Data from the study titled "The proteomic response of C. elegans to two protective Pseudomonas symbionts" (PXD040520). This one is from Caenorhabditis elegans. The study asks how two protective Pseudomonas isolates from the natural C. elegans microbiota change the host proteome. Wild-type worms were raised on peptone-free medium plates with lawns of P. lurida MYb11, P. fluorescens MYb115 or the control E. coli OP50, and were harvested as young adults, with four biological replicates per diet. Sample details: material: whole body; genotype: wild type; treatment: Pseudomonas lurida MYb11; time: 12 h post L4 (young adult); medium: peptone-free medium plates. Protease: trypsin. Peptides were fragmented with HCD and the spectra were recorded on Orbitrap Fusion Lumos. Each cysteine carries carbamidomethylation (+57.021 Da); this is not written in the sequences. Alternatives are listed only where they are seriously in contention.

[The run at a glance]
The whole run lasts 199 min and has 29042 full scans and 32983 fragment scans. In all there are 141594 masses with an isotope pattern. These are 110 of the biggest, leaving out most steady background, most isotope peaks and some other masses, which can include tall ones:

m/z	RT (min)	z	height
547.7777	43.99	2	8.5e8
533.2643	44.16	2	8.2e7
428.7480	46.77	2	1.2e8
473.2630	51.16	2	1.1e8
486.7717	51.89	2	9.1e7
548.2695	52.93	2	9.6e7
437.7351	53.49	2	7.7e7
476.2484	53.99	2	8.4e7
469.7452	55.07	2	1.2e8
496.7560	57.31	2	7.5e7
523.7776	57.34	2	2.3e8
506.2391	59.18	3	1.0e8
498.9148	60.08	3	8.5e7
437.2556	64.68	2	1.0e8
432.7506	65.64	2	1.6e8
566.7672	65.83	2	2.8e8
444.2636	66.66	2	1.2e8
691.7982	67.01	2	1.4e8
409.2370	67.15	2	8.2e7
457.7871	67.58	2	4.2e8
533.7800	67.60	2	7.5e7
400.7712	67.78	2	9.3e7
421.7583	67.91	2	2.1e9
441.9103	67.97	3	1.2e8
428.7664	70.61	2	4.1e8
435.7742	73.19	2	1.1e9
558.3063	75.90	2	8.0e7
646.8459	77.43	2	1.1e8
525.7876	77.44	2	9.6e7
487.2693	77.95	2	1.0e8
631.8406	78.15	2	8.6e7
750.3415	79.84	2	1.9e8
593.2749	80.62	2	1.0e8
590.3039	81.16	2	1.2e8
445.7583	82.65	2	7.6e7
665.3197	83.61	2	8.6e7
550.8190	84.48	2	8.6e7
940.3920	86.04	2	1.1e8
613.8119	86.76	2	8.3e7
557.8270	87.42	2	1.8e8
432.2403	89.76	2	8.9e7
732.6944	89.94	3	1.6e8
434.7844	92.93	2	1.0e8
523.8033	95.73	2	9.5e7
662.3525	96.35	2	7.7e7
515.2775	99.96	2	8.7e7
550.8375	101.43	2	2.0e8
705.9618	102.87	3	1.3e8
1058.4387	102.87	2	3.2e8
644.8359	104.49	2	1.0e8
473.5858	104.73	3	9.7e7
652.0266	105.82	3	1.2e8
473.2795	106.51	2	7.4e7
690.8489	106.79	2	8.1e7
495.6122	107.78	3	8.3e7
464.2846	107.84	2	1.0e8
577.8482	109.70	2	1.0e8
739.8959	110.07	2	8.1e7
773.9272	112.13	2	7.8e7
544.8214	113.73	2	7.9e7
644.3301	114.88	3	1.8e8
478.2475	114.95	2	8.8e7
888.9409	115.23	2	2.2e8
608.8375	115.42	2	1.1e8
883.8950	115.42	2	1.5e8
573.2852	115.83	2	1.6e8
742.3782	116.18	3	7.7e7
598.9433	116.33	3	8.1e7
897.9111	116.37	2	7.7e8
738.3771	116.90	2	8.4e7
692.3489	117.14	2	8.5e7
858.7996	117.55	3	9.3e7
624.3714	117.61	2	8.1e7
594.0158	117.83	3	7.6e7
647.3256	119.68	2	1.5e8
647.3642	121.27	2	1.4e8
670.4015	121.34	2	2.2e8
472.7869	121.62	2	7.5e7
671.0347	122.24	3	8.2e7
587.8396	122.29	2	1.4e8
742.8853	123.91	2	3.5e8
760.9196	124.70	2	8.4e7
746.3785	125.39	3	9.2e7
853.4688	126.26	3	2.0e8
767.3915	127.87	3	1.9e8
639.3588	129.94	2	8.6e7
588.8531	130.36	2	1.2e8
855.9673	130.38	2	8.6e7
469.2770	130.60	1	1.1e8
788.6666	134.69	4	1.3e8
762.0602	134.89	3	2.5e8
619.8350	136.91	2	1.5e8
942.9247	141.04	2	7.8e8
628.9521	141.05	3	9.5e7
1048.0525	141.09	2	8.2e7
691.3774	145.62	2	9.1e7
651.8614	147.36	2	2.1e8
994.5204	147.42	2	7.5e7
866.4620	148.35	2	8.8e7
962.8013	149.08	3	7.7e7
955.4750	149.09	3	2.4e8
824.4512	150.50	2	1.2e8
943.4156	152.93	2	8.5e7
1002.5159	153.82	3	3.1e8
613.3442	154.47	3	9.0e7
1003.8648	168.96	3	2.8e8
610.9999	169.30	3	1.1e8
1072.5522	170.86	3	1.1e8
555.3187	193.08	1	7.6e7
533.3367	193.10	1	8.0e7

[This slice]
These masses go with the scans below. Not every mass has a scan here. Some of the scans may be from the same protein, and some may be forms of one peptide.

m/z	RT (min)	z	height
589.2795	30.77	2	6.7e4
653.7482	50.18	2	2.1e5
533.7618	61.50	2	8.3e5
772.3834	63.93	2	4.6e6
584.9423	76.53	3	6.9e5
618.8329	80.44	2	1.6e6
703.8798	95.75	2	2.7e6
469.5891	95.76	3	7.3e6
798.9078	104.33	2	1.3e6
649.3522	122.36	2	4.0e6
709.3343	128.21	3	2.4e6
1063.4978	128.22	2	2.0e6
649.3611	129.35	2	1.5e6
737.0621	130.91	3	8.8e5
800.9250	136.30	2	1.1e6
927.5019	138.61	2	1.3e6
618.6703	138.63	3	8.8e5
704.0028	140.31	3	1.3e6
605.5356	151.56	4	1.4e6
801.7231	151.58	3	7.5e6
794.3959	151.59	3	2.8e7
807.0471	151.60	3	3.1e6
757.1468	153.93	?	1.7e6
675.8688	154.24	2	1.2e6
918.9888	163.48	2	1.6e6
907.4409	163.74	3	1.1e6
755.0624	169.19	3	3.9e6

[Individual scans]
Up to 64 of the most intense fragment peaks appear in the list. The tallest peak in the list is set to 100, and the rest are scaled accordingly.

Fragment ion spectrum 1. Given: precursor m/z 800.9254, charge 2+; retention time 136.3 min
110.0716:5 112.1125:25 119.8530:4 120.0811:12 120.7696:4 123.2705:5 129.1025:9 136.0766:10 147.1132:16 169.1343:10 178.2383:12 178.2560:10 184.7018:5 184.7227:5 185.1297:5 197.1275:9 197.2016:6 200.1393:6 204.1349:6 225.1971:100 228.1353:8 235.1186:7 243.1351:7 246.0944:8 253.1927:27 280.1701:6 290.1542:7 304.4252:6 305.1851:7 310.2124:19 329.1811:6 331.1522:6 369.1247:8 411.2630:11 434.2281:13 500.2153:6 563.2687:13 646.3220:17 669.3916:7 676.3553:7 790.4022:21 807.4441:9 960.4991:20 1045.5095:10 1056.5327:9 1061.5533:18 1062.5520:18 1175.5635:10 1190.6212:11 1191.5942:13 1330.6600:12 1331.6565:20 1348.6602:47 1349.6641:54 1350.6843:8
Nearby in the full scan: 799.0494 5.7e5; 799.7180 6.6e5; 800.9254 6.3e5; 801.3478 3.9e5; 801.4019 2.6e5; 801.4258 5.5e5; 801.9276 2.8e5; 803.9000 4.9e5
Explained peaks: 147.1132 [y1 +K] | 204.1349 [y2 +G] | 305.1851 [y3 +T] | 434.2281 [y4 +E] | 563.2687 [y5 +E] | 676.3553 [y6 +L] | 790.4022 [y7 +N] | 960.4991 [y9 +GI] | 1061.5533 [y10 +T] | 646.3220 [y12^2 +TE] | 1348.6602 [y13 +G] | 253.1927 [b2 +(+26)-IL] | 310.2124 [b3 +G] | 411.2630 [b4 +T] | 129.1025 [y1-H2O] | 1330.6600 [y13-H2O] | 1331.6565 [y13-NH3] | 112.1125 [a1] | 225.1971 [a2] | 200.1393 [int IN-CO] | 228.1353 [int IN] | 243.1351 [int LE] | 1062.5520 [y10 isotope] | 1349.6641 [y13 isotope]
Interpretation: (+26)-ILGTETGINLEETGK
Match confidence: 0.75
Protein: ATP synthase subunit alpha, mitochondrial (atp-1, Q9XXK1), if the peptide is right

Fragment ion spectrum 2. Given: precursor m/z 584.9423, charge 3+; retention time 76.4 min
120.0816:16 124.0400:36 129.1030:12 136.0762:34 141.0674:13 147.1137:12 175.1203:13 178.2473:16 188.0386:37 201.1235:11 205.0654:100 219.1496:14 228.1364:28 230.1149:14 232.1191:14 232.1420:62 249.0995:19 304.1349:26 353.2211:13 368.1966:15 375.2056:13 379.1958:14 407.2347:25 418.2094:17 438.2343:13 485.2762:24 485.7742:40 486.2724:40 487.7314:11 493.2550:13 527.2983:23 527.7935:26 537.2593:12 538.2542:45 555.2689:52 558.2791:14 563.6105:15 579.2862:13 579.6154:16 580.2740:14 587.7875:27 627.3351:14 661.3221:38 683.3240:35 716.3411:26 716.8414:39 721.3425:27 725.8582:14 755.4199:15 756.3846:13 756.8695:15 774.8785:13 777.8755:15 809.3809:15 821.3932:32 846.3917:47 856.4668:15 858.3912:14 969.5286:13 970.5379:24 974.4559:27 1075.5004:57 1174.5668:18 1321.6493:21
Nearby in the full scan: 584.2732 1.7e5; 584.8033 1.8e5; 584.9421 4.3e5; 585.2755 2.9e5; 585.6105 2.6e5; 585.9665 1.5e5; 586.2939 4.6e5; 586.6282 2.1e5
Explained peaks: 175.1203 [y1 +R] | 232.1420 [y2 +G] | 418.2094 [y4 +AD] | 555.2689 [y5 +H] | 683.3240 [y6 +Q] | 846.3917 [y7 +Y] | 974.4559 [y8 +Q] | 487.7314 [y8^2] | 1075.5004 [y9 +T] | 538.2542 [y9^2] | 1174.5668 [y10 +V] | 587.7875 [y10^2] | 1321.6493 [y11 +F] | 661.3221 [y11^2] | 774.8785 [y13^2 +VQ] | 205.0654 [b2 +GM(ox)] | 304.1349 [b3 +V] | 537.2593 [y5-H2O] | 716.3411 [y12-H2O^2] | 716.8414 [y12-NH3^2] | 141.0674 [b2-CH4SO] | 368.1966 [b4-CH4SO] | 563.6105 [p-CH4SO^3] | 201.1235 [int VT] | 228.1364 [int VQ] | 230.1149 [int TQ] | 375.2056 [int VQF] | 120.0816 [immonium F] | 136.0762 [immonium Y]
Interpretation: GM(ox)VQFVTQYQHADGR
Match confidence: 0.99
Protein: Protein transport protein SEC23 (sec-23, Q9U2Z1)

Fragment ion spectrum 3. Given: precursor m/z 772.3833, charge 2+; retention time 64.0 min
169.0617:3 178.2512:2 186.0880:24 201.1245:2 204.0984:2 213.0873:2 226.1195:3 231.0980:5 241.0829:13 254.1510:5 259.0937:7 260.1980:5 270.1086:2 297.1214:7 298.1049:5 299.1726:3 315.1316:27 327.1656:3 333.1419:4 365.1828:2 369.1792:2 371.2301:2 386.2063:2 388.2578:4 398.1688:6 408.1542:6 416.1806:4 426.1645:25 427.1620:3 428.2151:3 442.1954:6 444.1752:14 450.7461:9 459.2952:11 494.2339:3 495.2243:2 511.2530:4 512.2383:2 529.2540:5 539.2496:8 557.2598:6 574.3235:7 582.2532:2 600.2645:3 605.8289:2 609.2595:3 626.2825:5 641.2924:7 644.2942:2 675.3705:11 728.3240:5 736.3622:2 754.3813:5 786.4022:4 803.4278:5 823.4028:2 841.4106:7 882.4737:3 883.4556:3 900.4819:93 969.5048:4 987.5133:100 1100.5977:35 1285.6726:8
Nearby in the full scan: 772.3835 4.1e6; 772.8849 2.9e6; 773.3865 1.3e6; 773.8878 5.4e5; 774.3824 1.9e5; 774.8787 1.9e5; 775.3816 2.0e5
Explained peaks: 260.1980 [y2 +LK] | 388.2578 [y3 +Q] | 459.2952 [y4 +A] | 574.3235 [y5 +D] | 675.3705 [y6 +T] | 803.4278 [y7 +Q] | 900.4819 [y8 +P] | 450.7461 [y8^2] | 987.5133 [y9 +S] | 1100.5977 [y10 +I] | 1285.6726 [y12 +GQ] | 259.0937 [b2 +EE] | 444.1752 [b4 +GQ] | 557.2598 [b5 +I] | 644.2942 [b6 +S] | 371.2301 [y3-NH3] | 786.4022 [y7-NH3] | 882.4737 [y8-H2O] | 883.4556 [y8-NH3] | 969.5048 [y9-H2O] | 605.8289 [y11-H2O^2] | 241.0829 [b2-H2O] | 298.1049 [b3-H2O] | 426.1645 [b4-H2O] | 539.2496 [b5-H2O] | 626.2825 [b6-H2O] | 231.0980 [a2] | 416.1806 [a4] | 186.0880 [int GQ] | 201.1245 [int IS] | 226.1195 [int PQ] | 297.1214 [int EGQ-H2O] | 299.1726 [int GQI] | 315.1316 [int EGQ] | 327.1656 [int PQT] | 386.2063 [int GQIS] | 428.2151 [int EGQI] | 442.1954 [int PQTD] | 641.2924 [int PQTDAQ]
Interpretation: EEGQISPQTDAQLK
Match confidence: 0.99
Protein: ATP synthase subunit alpha, mitochondrial (atp-1, Q9XXK1)

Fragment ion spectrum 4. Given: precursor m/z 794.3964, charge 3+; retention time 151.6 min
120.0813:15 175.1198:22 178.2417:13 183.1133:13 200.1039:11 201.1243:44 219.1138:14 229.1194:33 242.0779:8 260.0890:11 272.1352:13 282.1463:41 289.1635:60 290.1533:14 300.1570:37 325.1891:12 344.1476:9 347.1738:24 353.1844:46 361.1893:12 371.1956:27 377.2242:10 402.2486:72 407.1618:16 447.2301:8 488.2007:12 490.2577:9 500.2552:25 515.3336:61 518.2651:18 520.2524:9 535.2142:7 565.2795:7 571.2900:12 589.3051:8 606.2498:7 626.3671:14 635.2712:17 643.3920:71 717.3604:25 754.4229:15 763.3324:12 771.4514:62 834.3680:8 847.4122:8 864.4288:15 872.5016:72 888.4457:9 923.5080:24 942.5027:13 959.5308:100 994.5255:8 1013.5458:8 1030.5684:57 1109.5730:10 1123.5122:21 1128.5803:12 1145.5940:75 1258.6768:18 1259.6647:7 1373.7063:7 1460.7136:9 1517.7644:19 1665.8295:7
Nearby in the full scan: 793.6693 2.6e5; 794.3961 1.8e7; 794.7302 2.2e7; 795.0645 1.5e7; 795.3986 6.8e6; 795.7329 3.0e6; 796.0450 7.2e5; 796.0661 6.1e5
Explained peaks: 175.1198 [y1 +R] | 289.1635 [y2 +N] | 402.2486 [y3 +L] | 515.3336 [y4 +L] | 643.3920 [y5 +Q] | 771.4514 [y6 +Q] | 872.5016 [y7 +T] | 959.5308 [y8 +S] | 1030.5684 [y9 +A] | 1145.5940 [y10 +D] | 1258.6768 [y11 +L] | 1373.7063 [y12 +D] | 1517.7644 [y14 +GS] | 229.1194 [b2 +EV] | 300.1570 [b3 +A] | 371.1956 [b4 +A] | 518.2651 [b5 +F] | 589.3051 [b6 +A] | 717.3604 [b7 +Q] | 864.4288 [b8 +F] | 1123.5122 [b11 +GSD] | 272.1352 [y2-NH3] | 626.3671 [y5-NH3] | 754.4229 [y6-NH3] | 942.5027 [y8-NH3] | 1013.5458 [y9-NH3] | 1128.5803 [y10-NH3] | 282.1463 [b3-H2O] | 353.1844 [b4-H2O] | 500.2552 [b5-H2O] | 571.2900 [b6-H2O] | 201.1243 [a2] | 200.1039 [int AQ] | 219.1138 [int AF] | 242.0779 [int GSD-H2O] | 260.0890 [int GSD] | 290.1533 [int AAF] | 344.1476 [int DLD] | 347.1738 [int FAQ] | 361.1893 [int AAFA] | 120.0813 [immonium F]
Interpretation: EVAAFAQFGSDLDASTQQLLNR
Match confidence: 0.99
Protein: ATP synthase subunit alpha, mitochondrial (atp-1, Q9XXK1)

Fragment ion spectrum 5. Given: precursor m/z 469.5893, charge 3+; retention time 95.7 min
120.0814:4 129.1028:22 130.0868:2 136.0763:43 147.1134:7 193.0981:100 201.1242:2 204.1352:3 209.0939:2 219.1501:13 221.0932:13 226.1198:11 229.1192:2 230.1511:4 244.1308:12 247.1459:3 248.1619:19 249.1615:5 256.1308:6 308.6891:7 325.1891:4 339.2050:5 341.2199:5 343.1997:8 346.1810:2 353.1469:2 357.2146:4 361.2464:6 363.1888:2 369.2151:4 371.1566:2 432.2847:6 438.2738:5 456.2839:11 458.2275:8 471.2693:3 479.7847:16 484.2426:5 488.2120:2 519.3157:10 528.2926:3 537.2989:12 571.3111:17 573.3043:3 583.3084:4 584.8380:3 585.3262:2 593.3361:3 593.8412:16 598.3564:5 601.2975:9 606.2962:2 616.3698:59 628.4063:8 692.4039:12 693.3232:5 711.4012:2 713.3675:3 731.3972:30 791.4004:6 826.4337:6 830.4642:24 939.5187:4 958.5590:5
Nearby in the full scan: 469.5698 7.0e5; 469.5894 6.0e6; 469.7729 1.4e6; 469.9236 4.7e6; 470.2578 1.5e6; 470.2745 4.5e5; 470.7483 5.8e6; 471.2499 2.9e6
Explained peaks: 147.1134 [y1 +K] | 248.1619 [y2 +T] | 361.2464 [y3 +I] | 432.2847 [y4 +A] | 519.3157 [y5 +S] | 616.3698 [y6 +P] | 308.6891 [y6^2] | 731.3972 [y7 +D] | 830.4642 [y8 +V] | 958.5590 [y9 +K] | 479.7847 [y9^2] | 537.2989 [y10^2 +D] | 593.8412 [y11^2 +L] | 221.0932 [b2 +GY] | 791.4004 [b7] | 129.1028 [y1-H2O] | 130.0868 [y1-NH3] | 230.1511 [y2-H2O] | 598.3564 [y6-H2O] | 471.2693 [y9-NH3^2] | 528.2926 [y10-H2O^2] | 584.8380 [y11-H2O^2] | 585.3262 [y11-NH3^2] | 193.0981 [a2] | 201.1242 [int LD-CO] | 229.1192 [int LD] | 244.1308 [int DK] | 256.1308 [int PSA] | 343.1997 [int DKV] | 357.2146 [int LDK] | 369.2151 [int PSAI] | 371.1566 [int DPSA] | 456.2839 [int LDKV] | 458.2275 [int DKVD] | 136.0763 [immonium Y]
Interpretation: GYLDKVDPSAITK
Match confidence: 0.99
Protein: ATP synthase subunit alpha, mitochondrial (atp-1, Q9XXK1)

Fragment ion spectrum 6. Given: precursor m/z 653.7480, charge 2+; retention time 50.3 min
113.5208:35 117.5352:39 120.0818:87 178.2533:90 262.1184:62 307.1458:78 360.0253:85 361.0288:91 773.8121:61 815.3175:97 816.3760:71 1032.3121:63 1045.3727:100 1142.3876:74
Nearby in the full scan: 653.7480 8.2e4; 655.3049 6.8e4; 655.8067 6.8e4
Explained peaks: 307.1458 [y2 +CK] | 815.3175 [y6] | 1045.3727 [y8 +DD] | 262.1184 [b2 +FN] | 1142.3876 [b9-H2O] | 120.0818 [immonium F]
Interpretation: FNDDYDETCK
Match confidence: 0.90
Protein: Bms1-type G domain-containing protein (CELE_Y61A9LA.10, Q9N306)

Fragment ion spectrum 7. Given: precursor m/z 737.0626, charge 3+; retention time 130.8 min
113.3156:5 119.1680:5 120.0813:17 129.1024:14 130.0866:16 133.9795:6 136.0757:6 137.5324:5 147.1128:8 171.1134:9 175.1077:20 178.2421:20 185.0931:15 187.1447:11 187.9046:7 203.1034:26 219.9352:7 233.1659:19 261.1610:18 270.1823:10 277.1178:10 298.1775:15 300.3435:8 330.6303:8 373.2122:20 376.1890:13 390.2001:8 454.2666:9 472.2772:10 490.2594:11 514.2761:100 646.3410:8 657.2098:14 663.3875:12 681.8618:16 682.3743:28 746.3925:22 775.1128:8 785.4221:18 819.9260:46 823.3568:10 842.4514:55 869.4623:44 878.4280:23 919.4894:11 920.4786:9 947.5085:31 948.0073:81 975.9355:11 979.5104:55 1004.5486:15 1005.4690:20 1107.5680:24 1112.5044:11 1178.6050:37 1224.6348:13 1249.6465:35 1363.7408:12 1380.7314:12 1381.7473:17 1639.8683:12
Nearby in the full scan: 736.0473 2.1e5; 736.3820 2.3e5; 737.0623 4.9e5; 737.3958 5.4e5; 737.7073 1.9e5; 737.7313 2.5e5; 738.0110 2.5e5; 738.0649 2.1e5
Explained peaks: 514.2761 [y5] | 785.4221 [y8 +SAI] | 842.4514 [y9 +G] | 979.5104 [y10 +H] | 490.2594 [y10^2] | 1107.5680 [y11 +Q] | 1178.6050 [y12 +A] | 1249.6465 [y13 +A] | 681.8618 [y14^2 +I] | 746.3925 [y15^2 +E] | 819.9260 [y16^2 +F] | 869.4623 [y17^2 +V] | 947.5085 [y19^2 +GV] | 203.1034 [b2 +TT] | 373.2122 [b4 +IG] | 472.2772 [b5 +V] | 185.0931 [b2-H2O] | 298.1775 [b3-H2O] | 454.2666 [b5-H2O] | 175.1077 [a2] | 171.1134 [int IG] | 270.1823 [int IGV] | 277.1178 [int FE] | 376.1890 [int VFE] | 120.0813 [immonium F]
Interpretation: TTIGVVFEIAAQHGSAIPQGGR
Match confidence: 0.99
Protein: Protein transport protein SEC23 (sec-23, Q9U2Z1)

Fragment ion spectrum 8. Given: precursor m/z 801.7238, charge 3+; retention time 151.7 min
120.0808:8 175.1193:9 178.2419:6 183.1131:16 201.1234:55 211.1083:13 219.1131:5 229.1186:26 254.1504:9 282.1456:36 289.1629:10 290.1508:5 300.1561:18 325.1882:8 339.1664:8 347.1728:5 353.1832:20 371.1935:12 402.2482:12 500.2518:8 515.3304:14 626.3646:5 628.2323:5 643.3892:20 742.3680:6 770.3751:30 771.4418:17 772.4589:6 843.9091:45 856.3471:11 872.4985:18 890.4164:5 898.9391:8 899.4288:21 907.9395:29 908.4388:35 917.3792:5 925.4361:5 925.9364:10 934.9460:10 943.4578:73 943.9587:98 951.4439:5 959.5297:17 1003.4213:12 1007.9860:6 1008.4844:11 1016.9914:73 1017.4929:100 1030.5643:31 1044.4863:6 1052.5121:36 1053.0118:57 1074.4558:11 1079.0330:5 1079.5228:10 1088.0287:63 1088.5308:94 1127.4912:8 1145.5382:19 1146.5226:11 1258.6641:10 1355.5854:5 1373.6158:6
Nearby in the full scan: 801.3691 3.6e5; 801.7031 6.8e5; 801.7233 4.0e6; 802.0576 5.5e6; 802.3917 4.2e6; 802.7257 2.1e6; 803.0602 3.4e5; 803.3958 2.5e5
Against scan 4, this peptide measures about 21.98 Da heavier. The peaks in common include scan 4's y2, y3, y4, y5, y6, y7, y8 and y9.
Explained peaks: 175.1193 [y1 +R] | 289.1629 [y2 +N] | 402.2482 [y3 +L] | 515.3304 [y4 +L] | 643.3892 [y5 +Q] | 771.4418 [y6 +Q] | 872.4985 [y7 +T] | 959.5297 [y8 +S] | 1030.5643 [y9 +A] | 770.3751 [y14^2] | 843.9091 [y15^2 +F] | 907.9395 [y16^2 +Q] | 943.4578 [y17^2 +A] | 1016.9914 [y18^2 +F] | 1052.5121 [y19^2 +A] | 1088.0287 [y20^2 +A] | 229.1186 [b2 +EV] | 300.1561 [b3 +A] | 371.1935 [b4 +A] | 1008.4844 [b10] | 626.3646 [y5-NH3] | 898.9391 [y16-H2O^2] | 899.4288 [y16-NH3^2] | 934.9460 [y17-NH3^2] | 1007.9860 [y18-H2O^2] | 1079.0330 [y20-H2O^2] | 1079.5228 [y20-NH3^2] | 211.1083 [b2-H2O] | 282.1456 [b3-H2O] | 353.1832 [b4-H2O] | 500.2518 [b5-H2O] | 1355.5854 [b13-H2O] | 201.1234 [a2] | 219.1131 [int AF] | 290.1508 [int AAF] | 347.1728 [int FAQ] | 120.0808 [immonium F] | 908.4388 [y16^2 isotope] | 943.9587 [y17^2 isotope] | 1017.4929 [y18^2 isotope] | 1053.0118 [y19^2 isotope] | 1088.5308 [y20^2 isotope]
Interpretation: EVAAFAQFGSDLDASTQQLLNR, carrying a sodium ion in place of a proton (+21.982 Da) at an undetermined site
Match confidence: 0.90
Protein: ATP synthase subunit alpha, mitochondrial (atp-1, Q9XXK1)

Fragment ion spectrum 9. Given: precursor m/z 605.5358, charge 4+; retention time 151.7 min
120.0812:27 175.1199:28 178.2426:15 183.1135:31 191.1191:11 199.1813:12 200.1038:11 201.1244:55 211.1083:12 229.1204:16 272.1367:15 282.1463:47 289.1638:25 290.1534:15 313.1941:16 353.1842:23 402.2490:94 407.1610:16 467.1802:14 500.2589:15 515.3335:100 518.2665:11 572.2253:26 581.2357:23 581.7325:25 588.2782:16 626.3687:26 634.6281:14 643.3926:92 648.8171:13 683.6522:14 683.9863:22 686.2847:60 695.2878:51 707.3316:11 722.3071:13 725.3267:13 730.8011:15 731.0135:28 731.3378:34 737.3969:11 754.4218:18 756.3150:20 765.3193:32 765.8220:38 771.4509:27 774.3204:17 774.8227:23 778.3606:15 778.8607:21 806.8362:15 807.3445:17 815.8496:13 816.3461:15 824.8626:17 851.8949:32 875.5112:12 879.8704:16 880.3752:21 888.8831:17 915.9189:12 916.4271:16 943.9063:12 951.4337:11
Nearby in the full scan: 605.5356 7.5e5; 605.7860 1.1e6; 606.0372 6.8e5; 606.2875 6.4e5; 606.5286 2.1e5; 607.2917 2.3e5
Relative to scan 4, the neutral mass is about 37.95 Da heavier. The peaks in common include that scan's b2, b5, y1, y2, y3, y4, y5 and y6.
Explained peaks: 175.1199 [y1 +R] | 289.1638 [y2 +N] | 402.2490 [y3 +L] | 515.3335 [y4 +L] | 643.3926 [y5 +Q] | 771.4509 [y6 +Q] | 778.3606 [y14^2] | 851.8949 [y15^2 +F] | 915.9189 [y16^2 +Q] | 229.1204 [b2 +EV] | 518.2665 [b5 +AAF] | 272.1367 [y2-NH3] | 626.3687 [y5-NH3] | 754.4218 [y6-NH3] | 211.1083 [b2-H2O] | 282.1463 [b3-H2O] | 353.1842 [b4-H2O] | 500.2589 [b5-H2O] | 201.1244 [a2] | 200.1038 [int AQ] | 290.1534 [int AAF] | 120.0812 [immonium F] | 778.8607 [y14^2 isotope] | 916.4271 [y16^2 isotope]
Interpretation: EVAAFAQFGSDLDASTQQLLNR with a calcium ion in place of two protons (+37.947 Da); the site is not settled
Match confidence: 0.90
Protein: ATP synthase subunit alpha, mitochondrial (atp-1, Q9XXK1)

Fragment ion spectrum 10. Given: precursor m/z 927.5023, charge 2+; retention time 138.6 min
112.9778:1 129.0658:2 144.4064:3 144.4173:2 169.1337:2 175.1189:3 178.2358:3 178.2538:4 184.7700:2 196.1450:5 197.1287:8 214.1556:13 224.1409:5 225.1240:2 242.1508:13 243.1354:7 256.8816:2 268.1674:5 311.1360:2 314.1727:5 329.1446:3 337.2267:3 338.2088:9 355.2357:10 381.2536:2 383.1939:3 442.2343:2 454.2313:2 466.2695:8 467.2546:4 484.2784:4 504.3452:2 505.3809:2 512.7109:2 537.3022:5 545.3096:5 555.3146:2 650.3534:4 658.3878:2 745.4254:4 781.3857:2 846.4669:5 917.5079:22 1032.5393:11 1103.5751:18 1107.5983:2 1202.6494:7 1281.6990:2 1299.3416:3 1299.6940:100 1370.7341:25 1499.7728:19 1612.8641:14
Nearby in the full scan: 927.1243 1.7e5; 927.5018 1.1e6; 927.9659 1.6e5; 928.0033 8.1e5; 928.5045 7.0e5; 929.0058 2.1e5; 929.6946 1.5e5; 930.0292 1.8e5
Explained peaks: 175.1189 [y1 +R] | 545.3096 [y4 +LQE] | 658.3878 [y5 +I] | 745.4254 [y6 +S] | 846.4669 [y7 +T] | 917.5079 [y8 +A] | 1032.5393 [y9 +D] | 1103.5751 [y10 +A] | 1202.6494 [y11 +V] | 1299.6940 [y12 +P] | 650.3534 [y12^2] | 1370.7341 [y13 +A] | 1499.7728 [y14 +E] | 1612.8641 [y15 +L] | 242.1508 [b2 +QL] | 355.2357 [b3 +L] | 484.2784 [b4 +E] | 555.3146 [b5 +A] | 1281.6990 [y12-H2O] | 224.1409 [b2-H2O] | 225.1240 [b2-NH3] | 337.2267 [b3-H2O] | 338.2088 [b3-NH3] | 466.2695 [b4-H2O] | 467.2546 [b4-NH3] | 537.3022 [b5-H2O] | 214.1556 [a2] | 169.1337 [int PV-CO] | 197.1287 [int PV] | 243.1354 [int LE] | 268.1674 [int APV] | 314.1727 [int LEA] | 383.1939 [int PVAD] | 454.2313 [int PVADA]
Interpretation: QLLEAPVADATSILQER
Match confidence: 0.99
Protein: Protein transport protein SEC23 (sec-23, Q9U2Z1)

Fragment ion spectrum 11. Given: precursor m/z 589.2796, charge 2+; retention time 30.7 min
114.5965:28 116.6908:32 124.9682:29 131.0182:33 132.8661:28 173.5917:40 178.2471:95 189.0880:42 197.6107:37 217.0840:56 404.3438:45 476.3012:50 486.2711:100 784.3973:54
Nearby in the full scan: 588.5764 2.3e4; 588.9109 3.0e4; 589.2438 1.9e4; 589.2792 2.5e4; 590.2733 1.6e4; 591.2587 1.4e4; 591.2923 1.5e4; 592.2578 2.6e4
Explained peaks: 486.2711 [y4] | 217.0840 [b2 +SE] | 784.3973 [y8-CH4SO] | 189.0880 [a2]
Interpretation: SELGM(ox)GTPQNK
Match confidence: 0.60
Protein: Bms1-type G domain-containing protein (CELE_Y61A9LA.10, Q9N306), if the peptide is right

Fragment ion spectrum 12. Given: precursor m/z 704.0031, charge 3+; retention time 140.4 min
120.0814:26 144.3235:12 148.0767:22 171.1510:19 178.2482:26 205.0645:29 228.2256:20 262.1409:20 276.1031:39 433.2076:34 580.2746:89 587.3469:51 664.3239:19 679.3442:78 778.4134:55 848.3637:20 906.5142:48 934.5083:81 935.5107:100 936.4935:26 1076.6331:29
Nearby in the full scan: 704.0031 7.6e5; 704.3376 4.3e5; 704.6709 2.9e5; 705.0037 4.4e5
Explained peaks: 262.1409 [y2 +DK] | 433.2076 [y4 +GN] | 580.2746 [y5 +F] | 679.3442 [y6 +V] | 778.4134 [y7 +V] | 934.5083 [y9 +GV] | 205.0645 [b2 +GM(ox)] | 276.1031 [b3 +A] | 848.3637 [b8] | 120.0814 [immonium F]
Interpretation: GM(ox)AMNLDVDNVGVVVFGNDK
Match confidence: 0.90
Protein: ATP synthase subunit alpha, mitochondrial (atp-1, Q9XXK1)

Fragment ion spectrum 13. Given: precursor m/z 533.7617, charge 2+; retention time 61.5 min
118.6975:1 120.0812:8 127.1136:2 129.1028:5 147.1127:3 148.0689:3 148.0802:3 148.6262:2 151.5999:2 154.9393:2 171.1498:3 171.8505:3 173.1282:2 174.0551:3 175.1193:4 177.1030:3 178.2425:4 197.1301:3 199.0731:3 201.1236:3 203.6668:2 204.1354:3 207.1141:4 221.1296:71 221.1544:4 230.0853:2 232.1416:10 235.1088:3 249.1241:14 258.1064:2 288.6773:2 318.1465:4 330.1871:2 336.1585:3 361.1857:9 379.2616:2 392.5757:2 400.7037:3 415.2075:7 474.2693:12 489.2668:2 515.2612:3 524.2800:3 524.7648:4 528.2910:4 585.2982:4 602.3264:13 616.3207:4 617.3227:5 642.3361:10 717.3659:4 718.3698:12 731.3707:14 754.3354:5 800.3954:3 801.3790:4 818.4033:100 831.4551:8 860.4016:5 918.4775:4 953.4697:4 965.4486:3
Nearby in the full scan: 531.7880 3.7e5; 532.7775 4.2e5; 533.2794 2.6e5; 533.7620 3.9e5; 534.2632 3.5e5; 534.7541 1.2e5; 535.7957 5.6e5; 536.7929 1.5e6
Explained peaks: 175.1193 [y1 +R] | 232.1416 [y2 +G] | 361.1857 [y3 +E] | 474.2693 [y4 +I] | 602.3264 [y5 +Q] | 731.3707 [y6 +E] | 818.4033 [y7 +S] | 249.1241 [b2 +TF] | 336.1585 [b3 +S] | 585.2982 [y5-NH3] | 800.3954 [y7-H2O] | 801.3790 [y7-NH3] | 400.7037 [y7-H2O^2] | 318.1465 [b3-H2O] | 221.1296 [a2] | 207.1141 [int FS-CO] | 235.1088 [int FS] | 120.0812 [immonium F]
Interpretation: TFSEQIEGR
Match confidence: 0.99
Protein: 5'-nucleotidase (CELE_Y10G11A.1, Q95ZJ9)

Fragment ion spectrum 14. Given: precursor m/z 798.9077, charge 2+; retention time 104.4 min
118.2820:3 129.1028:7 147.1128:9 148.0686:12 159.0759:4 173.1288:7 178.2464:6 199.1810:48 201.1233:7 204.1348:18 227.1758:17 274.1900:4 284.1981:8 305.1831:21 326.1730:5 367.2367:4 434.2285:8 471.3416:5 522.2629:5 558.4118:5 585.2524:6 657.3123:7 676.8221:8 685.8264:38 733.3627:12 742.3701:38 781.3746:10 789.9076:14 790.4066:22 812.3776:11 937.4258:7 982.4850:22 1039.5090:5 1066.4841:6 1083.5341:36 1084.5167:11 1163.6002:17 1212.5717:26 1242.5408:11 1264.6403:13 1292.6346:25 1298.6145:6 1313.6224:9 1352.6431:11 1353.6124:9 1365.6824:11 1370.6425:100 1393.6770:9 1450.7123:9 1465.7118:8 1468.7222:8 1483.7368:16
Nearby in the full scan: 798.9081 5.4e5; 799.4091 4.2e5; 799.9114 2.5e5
Explained peaks: 147.1128 [y1 +K] | 204.1348 [y2 +G] | 305.1831 [y3 +T] | 434.2285 [y4 +E] | 585.2524 [y5 +E(na)] | 812.3776 [y7 +NL] | 982.4850 [y9 +GI] | 1083.5341 [y10 +T] | 1212.5717 [y11 +E] | 1313.6224 [y12 +T] | 657.3123 [y12^2] | 1370.6425 [y13 +G] | 685.8264 [y13^2] | 1483.7368 [y14 +L] | 742.3701 [y14^2] | 227.1758 [b2 +IL] | 284.1981 [b3 +G] | 1163.6002 [b11] | 1292.6346 [b12 +E] | 1393.6770 [b13 +T] | 1450.7123 [b14 +G] | 129.1028 [y1-H2O] | 1352.6431 [y13-H2O] | 1353.6124 [y13-NH3] | 676.8221 [y13-H2O^2] | 1465.7118 [y14-H2O] | 733.3627 [y14-H2O^2] | 367.2367 [b4-H2O] | 199.1810 [a2] | 1264.6403 [a12] | 789.9076 [p-H2O^2] | 790.4066 [p-NH3^2] | 159.0759 [int GT]
Interpretation: ILGTETGINLEETGK + a sodium ion in place of a proton (+21.982 Da) (site open)
Match confidence: 0.90
Protein: ATP synthase subunit alpha, mitochondrial (atp-1, Q9XXK1)

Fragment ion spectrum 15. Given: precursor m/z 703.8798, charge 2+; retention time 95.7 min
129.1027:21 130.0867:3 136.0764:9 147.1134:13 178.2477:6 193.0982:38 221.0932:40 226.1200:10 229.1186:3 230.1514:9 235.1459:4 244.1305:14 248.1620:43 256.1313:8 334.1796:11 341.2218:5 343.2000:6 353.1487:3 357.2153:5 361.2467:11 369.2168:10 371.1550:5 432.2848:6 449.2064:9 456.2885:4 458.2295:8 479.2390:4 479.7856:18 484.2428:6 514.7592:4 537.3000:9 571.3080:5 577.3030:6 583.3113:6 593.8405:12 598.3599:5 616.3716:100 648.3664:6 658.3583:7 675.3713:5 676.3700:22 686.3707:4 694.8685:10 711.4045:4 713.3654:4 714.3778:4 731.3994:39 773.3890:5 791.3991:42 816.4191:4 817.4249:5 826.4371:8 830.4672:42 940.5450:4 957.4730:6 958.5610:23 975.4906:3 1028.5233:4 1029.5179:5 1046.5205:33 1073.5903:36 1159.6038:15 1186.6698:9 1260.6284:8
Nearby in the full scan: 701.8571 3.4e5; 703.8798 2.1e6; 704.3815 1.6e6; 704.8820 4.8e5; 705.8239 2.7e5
Same neutral mass as scan 5, at another charge and at about the same time. Shared peaks include that scan's y4, y6, y7, y8, y9, y9^2, y10^2 and y11^2.
Explained peaks: 147.1134 [y1 +K] | 248.1620 [y2 +T] | 361.2467 [y3 +I] | 432.2848 [y4 +A] | 616.3716 [y6 +PS] | 731.3994 [y7 +D] | 830.4672 [y8 +V] | 958.5610 [y9 +K] | 479.7856 [y9^2] | 1073.5903 [y10 +D] | 537.3000 [y10^2] | 1186.6698 [y11 +L] | 593.8405 [y11^2] | 675.3713 [y12^2 +Y] | 221.0932 [b2 +GY] | 334.1796 [b3 +L] | 449.2064 [b4 +D] | 577.3030 [b5 +K] | 676.3700 [b6 +V] | 791.3991 [b7 +D] | 975.4906 [b9 +PS] | 1046.5205 [b10 +A] | 1159.6038 [b11 +I] | 129.1027 [y1-H2O] | 130.0867 [y1-NH3] | 230.1514 [y2-H2O] | 598.3599 [y6-H2O] | 714.3778 [y7-NH3] | 940.5450 [y9-H2O] | 658.3583 [b6-H2O] | 773.3890 [b7-H2O] | 957.4730 [b9-H2O] | 479.2390 [b9-H2O^2] | 514.7592 [b10-H2O^2] | 571.3080 [b11-H2O^2] | 193.0982 [a2] | 229.1186 [int LD] | 244.1305 [int DK] | 256.1313 [int PSA] | 343.2000 [int DKV] | 357.2153 [int LDK] | 369.2168 [int PSAI] | 458.2295 [int DKVD] | 136.0764 [immonium Y]
Interpretation: GYLDKVDPSAITK
Match confidence: 0.99
Protein: ATP synthase subunit alpha, mitochondrial (atp-1, Q9XXK1)

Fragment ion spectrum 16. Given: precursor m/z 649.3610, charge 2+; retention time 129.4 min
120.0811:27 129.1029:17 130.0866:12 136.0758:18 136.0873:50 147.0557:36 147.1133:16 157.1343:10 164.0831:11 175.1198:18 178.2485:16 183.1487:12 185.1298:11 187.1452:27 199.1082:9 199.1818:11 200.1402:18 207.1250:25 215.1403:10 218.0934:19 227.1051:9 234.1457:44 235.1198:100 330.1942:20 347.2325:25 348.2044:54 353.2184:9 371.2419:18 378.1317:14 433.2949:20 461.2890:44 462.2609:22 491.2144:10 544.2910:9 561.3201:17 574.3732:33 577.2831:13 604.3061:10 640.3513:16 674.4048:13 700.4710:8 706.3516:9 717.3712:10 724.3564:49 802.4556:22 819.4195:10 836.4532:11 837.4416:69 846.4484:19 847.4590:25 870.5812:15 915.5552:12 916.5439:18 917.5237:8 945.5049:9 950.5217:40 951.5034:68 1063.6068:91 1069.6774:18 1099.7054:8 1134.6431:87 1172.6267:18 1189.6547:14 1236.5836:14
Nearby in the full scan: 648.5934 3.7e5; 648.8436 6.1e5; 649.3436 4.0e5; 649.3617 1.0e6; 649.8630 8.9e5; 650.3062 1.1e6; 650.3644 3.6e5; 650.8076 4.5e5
Explained peaks: 147.1133 [y1 +K] | 234.1457 [y2 +S] | 347.2325 [y3 +L] | 462.2609 [y4 +D] | 577.2831 [y5 +D] | 724.3564 [y6 +F] | 837.4416 [y7 +I] | 950.5217 [y8 +I] | 1063.6068 [y9 +L] | 1134.6431 [y10 +A] | 164.0831 [b1 +(+26)-H] | 235.1198 [b2 +A] | 348.2044 [b3 +L] | 461.2890 [b4 +I] | 574.3732 [b5 +I] | 951.5034 [b8 +FDD] | 129.1029 [y1-H2O] | 130.0866 [y1-NH3] | 819.4195 [y7-H2O] | 330.1942 [b3-H2O] | 136.0873 [a1] | 207.1250 [a2] | 433.2949 [a4] | 157.1343 [int AL-CO] | 185.1298 [int AL] | 378.1317 [int FDD] | 491.2144 [int IFDD] | 120.0811 [immonium F]
Interpretation: (+26)-HALIIFDDLSK
Match confidence: 0.90
Protein: ATP synthase subunit alpha, mitochondrial (atp-1, Q9XXK1)

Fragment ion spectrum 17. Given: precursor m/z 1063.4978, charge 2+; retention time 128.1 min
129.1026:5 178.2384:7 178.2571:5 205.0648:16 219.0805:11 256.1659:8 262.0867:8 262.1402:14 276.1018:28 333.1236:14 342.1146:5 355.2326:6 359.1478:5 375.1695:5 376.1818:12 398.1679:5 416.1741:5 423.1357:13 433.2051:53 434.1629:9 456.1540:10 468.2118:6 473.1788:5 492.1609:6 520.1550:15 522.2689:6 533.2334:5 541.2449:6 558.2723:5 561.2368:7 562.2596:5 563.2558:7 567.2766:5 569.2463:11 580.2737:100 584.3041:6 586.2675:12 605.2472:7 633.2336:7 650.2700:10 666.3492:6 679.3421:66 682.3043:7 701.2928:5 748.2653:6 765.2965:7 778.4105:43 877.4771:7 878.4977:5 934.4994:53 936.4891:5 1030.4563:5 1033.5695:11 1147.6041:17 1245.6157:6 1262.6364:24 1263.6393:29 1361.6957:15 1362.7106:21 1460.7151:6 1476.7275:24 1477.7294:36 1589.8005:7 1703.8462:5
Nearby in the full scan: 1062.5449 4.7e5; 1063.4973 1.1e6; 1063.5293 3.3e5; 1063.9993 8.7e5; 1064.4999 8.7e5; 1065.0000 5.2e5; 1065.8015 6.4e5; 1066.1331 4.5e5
Compared with scan 12, the neutral mass is about 15.99 Da heavier. Shared peaks include scan 12's b2, b3, y2, y4, y5, y6, y7 and y9.
Explained peaks: 262.1402 [y2 +DK] | 376.1818 [y3 +N] | 433.2051 [y4 +G] | 580.2737 [y5 +F] | 679.3421 [y6 +V] | 778.4105 [y7 +V] | 877.4771 [y8 +V] | 934.4994 [y9 +G] | 1033.5695 [y10 +V] | 1147.6041 [y11 +N] | 1262.6364 [y12 +D] | 1361.6957 [y13 +V] | 1476.7275 [y14 +D] | 1589.8005 [y15 +L] | 1703.8462 [y16 +N] | 205.0648 [b2 +GM(ox)] | 276.1018 [b3 +A] | 423.1357 [b4 +M(ox)] | 650.2700 [b6 +NL] | 765.2965 [b7 +D] | 129.1026 [y1-H2O] | 416.1741 [y4-NH3] | 562.2596 [y5-H2O] | 1245.6157 [y12-NH3] | 473.1788 [b5-CH4SO] | 520.1550 [b5-NH3] | 586.2675 [b6-CH4SO] | 633.2336 [b6-NH3] | 701.2928 [b7-CH4SO] | 748.2653 [b7-NH3] | 219.0805 [int M(ox)A] | 256.1659 [int VGV] | 262.0867 [int M(ox)N] | 333.1236 [int AM(ox)N] | 355.2326 [int VGVV] | 375.1695 [int M(ox)NL] | 1263.6393 [y12 isotope] | 1362.7106 [y13 isotope] | 1477.7294 [y14 isotope]
Interpretation: GM(ox)AM(ox)NLDVDNVGVVVFGNDK
Match confidence: 0.99
Protein: ATP synthase subunit alpha, mitochondrial (atp-1, Q9XXK1)

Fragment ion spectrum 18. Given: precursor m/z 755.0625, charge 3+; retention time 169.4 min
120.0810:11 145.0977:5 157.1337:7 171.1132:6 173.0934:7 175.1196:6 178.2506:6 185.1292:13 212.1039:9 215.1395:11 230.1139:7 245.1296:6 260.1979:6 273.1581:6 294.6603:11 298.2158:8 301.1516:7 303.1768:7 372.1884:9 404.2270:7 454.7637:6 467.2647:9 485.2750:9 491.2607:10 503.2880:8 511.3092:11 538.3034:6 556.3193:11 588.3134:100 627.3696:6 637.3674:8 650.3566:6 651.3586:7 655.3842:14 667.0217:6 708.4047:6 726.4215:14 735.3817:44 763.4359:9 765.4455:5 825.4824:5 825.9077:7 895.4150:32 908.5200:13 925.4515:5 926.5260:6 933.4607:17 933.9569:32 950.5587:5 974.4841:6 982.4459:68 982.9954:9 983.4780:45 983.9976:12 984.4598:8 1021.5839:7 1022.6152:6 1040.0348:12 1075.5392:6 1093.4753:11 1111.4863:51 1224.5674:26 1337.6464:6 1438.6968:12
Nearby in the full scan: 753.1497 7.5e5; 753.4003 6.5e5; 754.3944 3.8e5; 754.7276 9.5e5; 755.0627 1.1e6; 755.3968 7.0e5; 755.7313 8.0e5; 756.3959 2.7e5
Explained peaks: 175.1196 [y1 +R] | 303.1768 [y3 +GA] | 404.2270 [y4 +T] | 491.2607 [y5 +S] | 588.3134 [y6 +P] | 294.6603 [y6^2] | 735.3817 [y7 +F] | 895.4150 [y8 +C] | 982.4459 [y9 +S] | 1111.4863 [y10 +E] | 1224.5674 [y11 +L] | 1337.6464 [y12 +L] | 1438.6968 [y13 +T] | 173.0934 [b2 +AT] | 230.1139 [b3 +G] | 301.1516 [b4 +A] | 372.1884 [b5 +A] | 485.2750 [b6 +L] | 556.3193 [b7 +A] | 655.3842 [b8 +V] | 726.4215 [b9 +A] | 825.4824 [b10 +V] | 926.5260 [b11 +T] | 1093.4753 [y10-H2O] | 212.1039 [b3-H2O] | 467.2647 [b6-H2O] | 538.3034 [b7-H2O] | 637.3674 [b8-H2O] | 708.4047 [b9-H2O] | 908.5200 [b11-H2O] | 145.0977 [a2] | 273.1581 [a4] | 157.1337 [int AL-CO] | 171.1132 [int AV] | 185.1292 [int AL] | 215.1395 [int TL] | 245.1296 [int FP] | 120.0810 [immonium F]
Interpretation: ATGAALAVAVTLLESCFPSTGAR
Match confidence: 0.99
Protein: Protein transport protein SEC23 (sec-23, Q9U2Z1)

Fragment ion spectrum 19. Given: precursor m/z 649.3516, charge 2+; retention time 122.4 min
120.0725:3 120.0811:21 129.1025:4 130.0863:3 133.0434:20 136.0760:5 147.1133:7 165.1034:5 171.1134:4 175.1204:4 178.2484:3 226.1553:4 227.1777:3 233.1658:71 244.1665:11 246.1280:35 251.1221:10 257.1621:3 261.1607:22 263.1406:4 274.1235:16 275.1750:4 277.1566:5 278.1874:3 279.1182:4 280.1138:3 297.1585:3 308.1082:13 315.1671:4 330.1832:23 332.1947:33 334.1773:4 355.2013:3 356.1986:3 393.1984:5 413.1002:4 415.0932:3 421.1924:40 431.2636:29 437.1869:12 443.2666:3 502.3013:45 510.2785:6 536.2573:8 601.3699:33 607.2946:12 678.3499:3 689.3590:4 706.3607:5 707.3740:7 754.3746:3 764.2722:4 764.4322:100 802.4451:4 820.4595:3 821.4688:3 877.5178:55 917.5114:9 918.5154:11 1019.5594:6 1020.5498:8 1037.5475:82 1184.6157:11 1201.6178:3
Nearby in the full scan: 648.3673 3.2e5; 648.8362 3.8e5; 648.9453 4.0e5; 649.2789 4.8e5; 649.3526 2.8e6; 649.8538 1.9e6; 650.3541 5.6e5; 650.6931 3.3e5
Explained peaks: 147.1133 [y1 +K] | 275.1750 [y2 +Q] | 332.1947 [y3 +G] | 431.2636 [y4 +V] | 502.3013 [y5 +A] | 601.3699 [y6 +V] | 764.4322 [y7 +Y] | 877.5178 [y8 +I] | 1037.5475 [y9 +C] | 1184.6157 [y10 +F] | 261.1607 [b2 +LF] | 421.1924 [b3 +C] | 129.1025 [y1-H2O] | 130.0863 [y1-NH3] | 257.1621 [y2-H2O] | 315.1671 [y3-NH3] | 233.1658 [a2] | 393.1984 [a3] | 171.1134 [int VA] | 246.1280 [int CI-CO] | 263.1406 [int YV] | 274.1235 [int CI] | 277.1566 [int IY] | 280.1138 [int FC-CO] | 308.1082 [int FC] | 334.1773 [int YVA] | 437.1869 [int CIY] | 536.2573 [int CIYV] | 120.0811 [immonium F] | 133.0434 [immonium C(cam)] | 136.0760 [immonium Y]
Interpretation: LFCIYVAVGQK
Match confidence: 0.99
Protein: ATP synthase subunit alpha, mitochondrial (atp-1, Q9XXK1)

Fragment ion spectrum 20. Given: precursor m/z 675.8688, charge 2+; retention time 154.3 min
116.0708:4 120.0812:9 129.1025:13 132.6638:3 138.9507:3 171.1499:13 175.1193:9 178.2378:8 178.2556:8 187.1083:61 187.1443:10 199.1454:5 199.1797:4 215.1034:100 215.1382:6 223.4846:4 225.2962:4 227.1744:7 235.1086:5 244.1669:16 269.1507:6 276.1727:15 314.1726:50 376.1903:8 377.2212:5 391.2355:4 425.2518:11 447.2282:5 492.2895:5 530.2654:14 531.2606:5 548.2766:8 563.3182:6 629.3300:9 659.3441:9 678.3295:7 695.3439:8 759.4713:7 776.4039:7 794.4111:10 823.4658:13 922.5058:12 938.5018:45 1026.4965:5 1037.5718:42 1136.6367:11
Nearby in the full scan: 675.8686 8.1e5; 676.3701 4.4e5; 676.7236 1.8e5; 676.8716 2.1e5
Explained peaks: 116.0708 [y1 +P] | 244.1669 [y2 +K] | 391.2355 [y3 +F] | 492.2895 [y4 +T] | 563.3182 [y5 +A] | 823.4658 [y7 +FL] | 938.5018 [y8 +N(deam)] | 1037.5718 [y9 +V] | 1136.6367 [y10 +V] | 215.1034 [b2 +DV] | 314.1726 [b3 +V] | 187.1083 [a2] | 171.1499 [int VV-CO] | 199.1454 [int VV] | 276.1727 [int FK] | 376.1903 [int N(deam)FL] | 377.2212 [int TFK] | 447.2282 [int N(deam)FLA] | 120.0812 [immonium F]
Interpretation: DVVVN(deam)FLATFKP
Match confidence: 0.99
Protein: ATP synthase subunit alpha, mitochondrial (atp-1, Q9XXK1)

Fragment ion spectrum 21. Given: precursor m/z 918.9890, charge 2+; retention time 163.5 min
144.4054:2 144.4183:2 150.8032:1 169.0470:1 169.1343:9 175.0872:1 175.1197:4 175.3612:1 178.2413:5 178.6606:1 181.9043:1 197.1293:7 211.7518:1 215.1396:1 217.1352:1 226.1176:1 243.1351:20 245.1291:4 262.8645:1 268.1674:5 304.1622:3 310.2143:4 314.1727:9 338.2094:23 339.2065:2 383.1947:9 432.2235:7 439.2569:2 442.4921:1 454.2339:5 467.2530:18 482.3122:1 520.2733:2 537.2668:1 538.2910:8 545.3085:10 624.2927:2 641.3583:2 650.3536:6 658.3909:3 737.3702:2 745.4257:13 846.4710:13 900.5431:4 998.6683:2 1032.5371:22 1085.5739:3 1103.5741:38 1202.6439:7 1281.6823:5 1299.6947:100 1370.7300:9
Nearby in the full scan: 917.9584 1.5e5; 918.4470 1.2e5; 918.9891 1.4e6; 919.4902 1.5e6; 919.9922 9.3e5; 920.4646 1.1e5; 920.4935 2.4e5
Relative to scan 10, this peptide measures about 17.03 Da lighter. Shared peaks include scan 10's y6, y7, y9, y10, y11, y12, y12^2 and y13. Shifted by that mass: scan 10's b3 to 338.2094, b4 to 467.2530, b5 to 538.2910.
Explained peaks: 175.1197 [y1 +R] | 304.1622 [y2 +E] | 432.2235 [y3 +Q] | 545.3085 [y4 +L] | 658.3909 [y5 +I] | 745.4257 [y6 +S] | 846.4710 [y7 +T] | 1032.5371 [y9 +DA] | 1103.5741 [y10 +A] | 1202.6439 [y11 +V] | 1299.6947 [y12 +P] | 650.3536 [y12^2] | 1370.7300 [y13 +A] | 338.2094 [b3 +(pyro)-QLL] | 467.2530 [b4 +E] | 538.2910 [b5 +A] | 641.3583 [y5-NH3] | 1085.5739 [y10-H2O] | 1281.6823 [y12-H2O] | 520.2733 [b5-H2O] | 197.1293 [a2] | 310.2143 [a3] | 439.2569 [a4] | 215.1396 [int LE-CO] | 243.1351 [int LE] | 268.1674 [int APV] | 314.1727 [int LEA] | 339.2065 [int APVA] | 383.1947 [int PVAD] | 454.2339 [int PVADA]
Interpretation: (pyro)-QLLEAPVADATSILQER
Match confidence: 0.99
Protein: Protein transport protein SEC23 (sec-23, Q9U2Z1)

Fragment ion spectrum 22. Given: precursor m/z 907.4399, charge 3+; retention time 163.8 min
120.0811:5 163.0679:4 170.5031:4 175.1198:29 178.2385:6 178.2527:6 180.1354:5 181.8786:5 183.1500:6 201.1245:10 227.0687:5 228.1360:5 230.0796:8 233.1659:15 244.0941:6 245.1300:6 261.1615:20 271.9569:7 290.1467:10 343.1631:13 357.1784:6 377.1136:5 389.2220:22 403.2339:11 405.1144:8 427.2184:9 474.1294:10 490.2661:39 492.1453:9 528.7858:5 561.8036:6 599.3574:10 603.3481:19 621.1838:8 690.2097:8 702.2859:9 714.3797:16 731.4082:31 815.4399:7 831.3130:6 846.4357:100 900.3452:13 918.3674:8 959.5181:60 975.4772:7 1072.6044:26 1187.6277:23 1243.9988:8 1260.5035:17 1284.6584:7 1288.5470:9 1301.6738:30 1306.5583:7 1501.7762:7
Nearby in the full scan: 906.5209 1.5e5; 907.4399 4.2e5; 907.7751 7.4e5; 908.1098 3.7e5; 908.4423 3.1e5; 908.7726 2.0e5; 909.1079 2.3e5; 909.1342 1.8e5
Explained peaks: 175.1198 [y1 +R] | 290.1467 [y2 +D] | 403.2339 [y3 +I] | 490.2661 [y4 +S] | 603.3481 [y5 +I] | 731.4082 [y6 +Q] | 846.4357 [y7 +D] | 959.5181 [y8 +I] | 1072.6044 [y9 +L] | 1187.6277 [y10 +D] | 1301.6738 [y11 +N] | 1501.7762 [y13 +SI] | 261.1615 [b2 +FL] | 389.2220 [b3 +Q] | 599.3574 [b5 +PI] | 815.4399 [b7 +SE] | 975.4772 [b8 +C] | 1306.5583 [b11 +DES] | 714.3797 [y6-NH3] | 1284.6584 [y11-NH3] | 1288.5470 [b11-H2O] | 233.1659 [a2] | 201.1245 [int IS] | 228.1360 [int IN] | 230.0796 [int ND] | 244.0941 [int DQ] | 343.1631 [int IND] | 357.1784 [int IDQ] | 377.1136 [int SEC] | 427.2184 [int PISE] | 492.1453 [int SECD] | 120.0811 [immonium F]
Interpretation: FLQPISECDESINDLIDQISIDR
Match confidence: 0.99
Protein: Protein transport protein SEC23 (sec-23, Q9U2Z1)

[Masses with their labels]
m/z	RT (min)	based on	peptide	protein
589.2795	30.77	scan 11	SELGM(ox)GTPQNK (uncertain)	Bms1-type G domain-containing protein (Q9N306), if the peptide is right
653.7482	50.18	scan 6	FNDDYDETCK	Bms1-type G domain-containing protein (Q9N306)
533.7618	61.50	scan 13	TFSEQIEGR	5'-nucleotidase (Q95ZJ9)
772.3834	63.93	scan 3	EEGQISPQTDAQLK	atp-1
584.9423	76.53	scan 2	GM(ox)VQFVTQYQHADGR	sec-23
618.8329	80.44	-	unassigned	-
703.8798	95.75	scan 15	GYLDKVDPSAITK	atp-1
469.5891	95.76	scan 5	GYLDKVDPSAITK	atp-1
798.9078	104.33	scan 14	ILGTETGINLEETGK, carrying a sodium ion in place of a proton (+21.982 Da) at an undetermined site	atp-1
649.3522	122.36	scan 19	LFCIYVAVGQK	atp-1
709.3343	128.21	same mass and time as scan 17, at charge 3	GM(ox)AM(ox)NLDVDNVGVVVFGNDK	atp-1
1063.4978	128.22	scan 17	GM(ox)AM(ox)NLDVDNVGVVVFGNDK	atp-1
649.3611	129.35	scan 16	(+26)-HALIIFDDLSK	atp-1
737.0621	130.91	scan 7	TTIGVVFEIAAQHGSAIPQGGR	sec-23
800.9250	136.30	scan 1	(+26)-ILGTETGINLEETGK (uncertain)	atp-1, if the peptide is right
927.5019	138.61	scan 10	QLLEAPVADATSILQER	sec-23
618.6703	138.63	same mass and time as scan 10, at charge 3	QLLEAPVADATSILQER	sec-23
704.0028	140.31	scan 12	GM(ox)AMNLDVDNVGVVVFGNDK	atp-1
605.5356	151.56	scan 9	EVAAFAQFGSDLDASTQQLLNR + a calcium ion in place of two protons (+37.947 Da) (site open)	atp-1
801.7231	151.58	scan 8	EVAAFAQFGSDLDASTQQLLNR plus a sodium ion in place of a proton (+21.982 Da), site not determined	atp-1
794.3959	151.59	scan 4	EVAAFAQFGSDLDASTQQLLNR	atp-1
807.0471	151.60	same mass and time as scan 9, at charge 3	EVAAFAQFGSDLDASTQQLLNR + a calcium ion in place of two protons (+37.947 Da) (site open)	atp-1
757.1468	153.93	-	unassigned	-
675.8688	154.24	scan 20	DVVVN(deam)FLATFKP	atp-1
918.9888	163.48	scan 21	(pyro)-QLLEAPVADATSILQER	sec-23
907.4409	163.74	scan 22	FLQPISECDESINDLIDQISIDR	sec-23
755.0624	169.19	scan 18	ATGAALAVAVTLLESCFPSTGAR	sec-23

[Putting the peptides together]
- Scans 2, 7, 10, 18, 21 and 22: 5 peptides of Protein transport protein SEC23 (sec-23, Q9U2Z1). These scans cover residues 286-308, 320-342, 512-548 and 741-757 of its 821 residues.
- Scans 3, 4, 5, 8, 9, 12, 14, 15, 16, 17, 19 and 20: 8 peptides of ATP synthase subunit alpha, mitochondrial (atp-1, Q9XXK1). These scans cover residues 44-58, 89-108, 227-237, 291-301, 427-448, 479-491 and 513-538 of its 538 residues. Scan 1 may belong here too.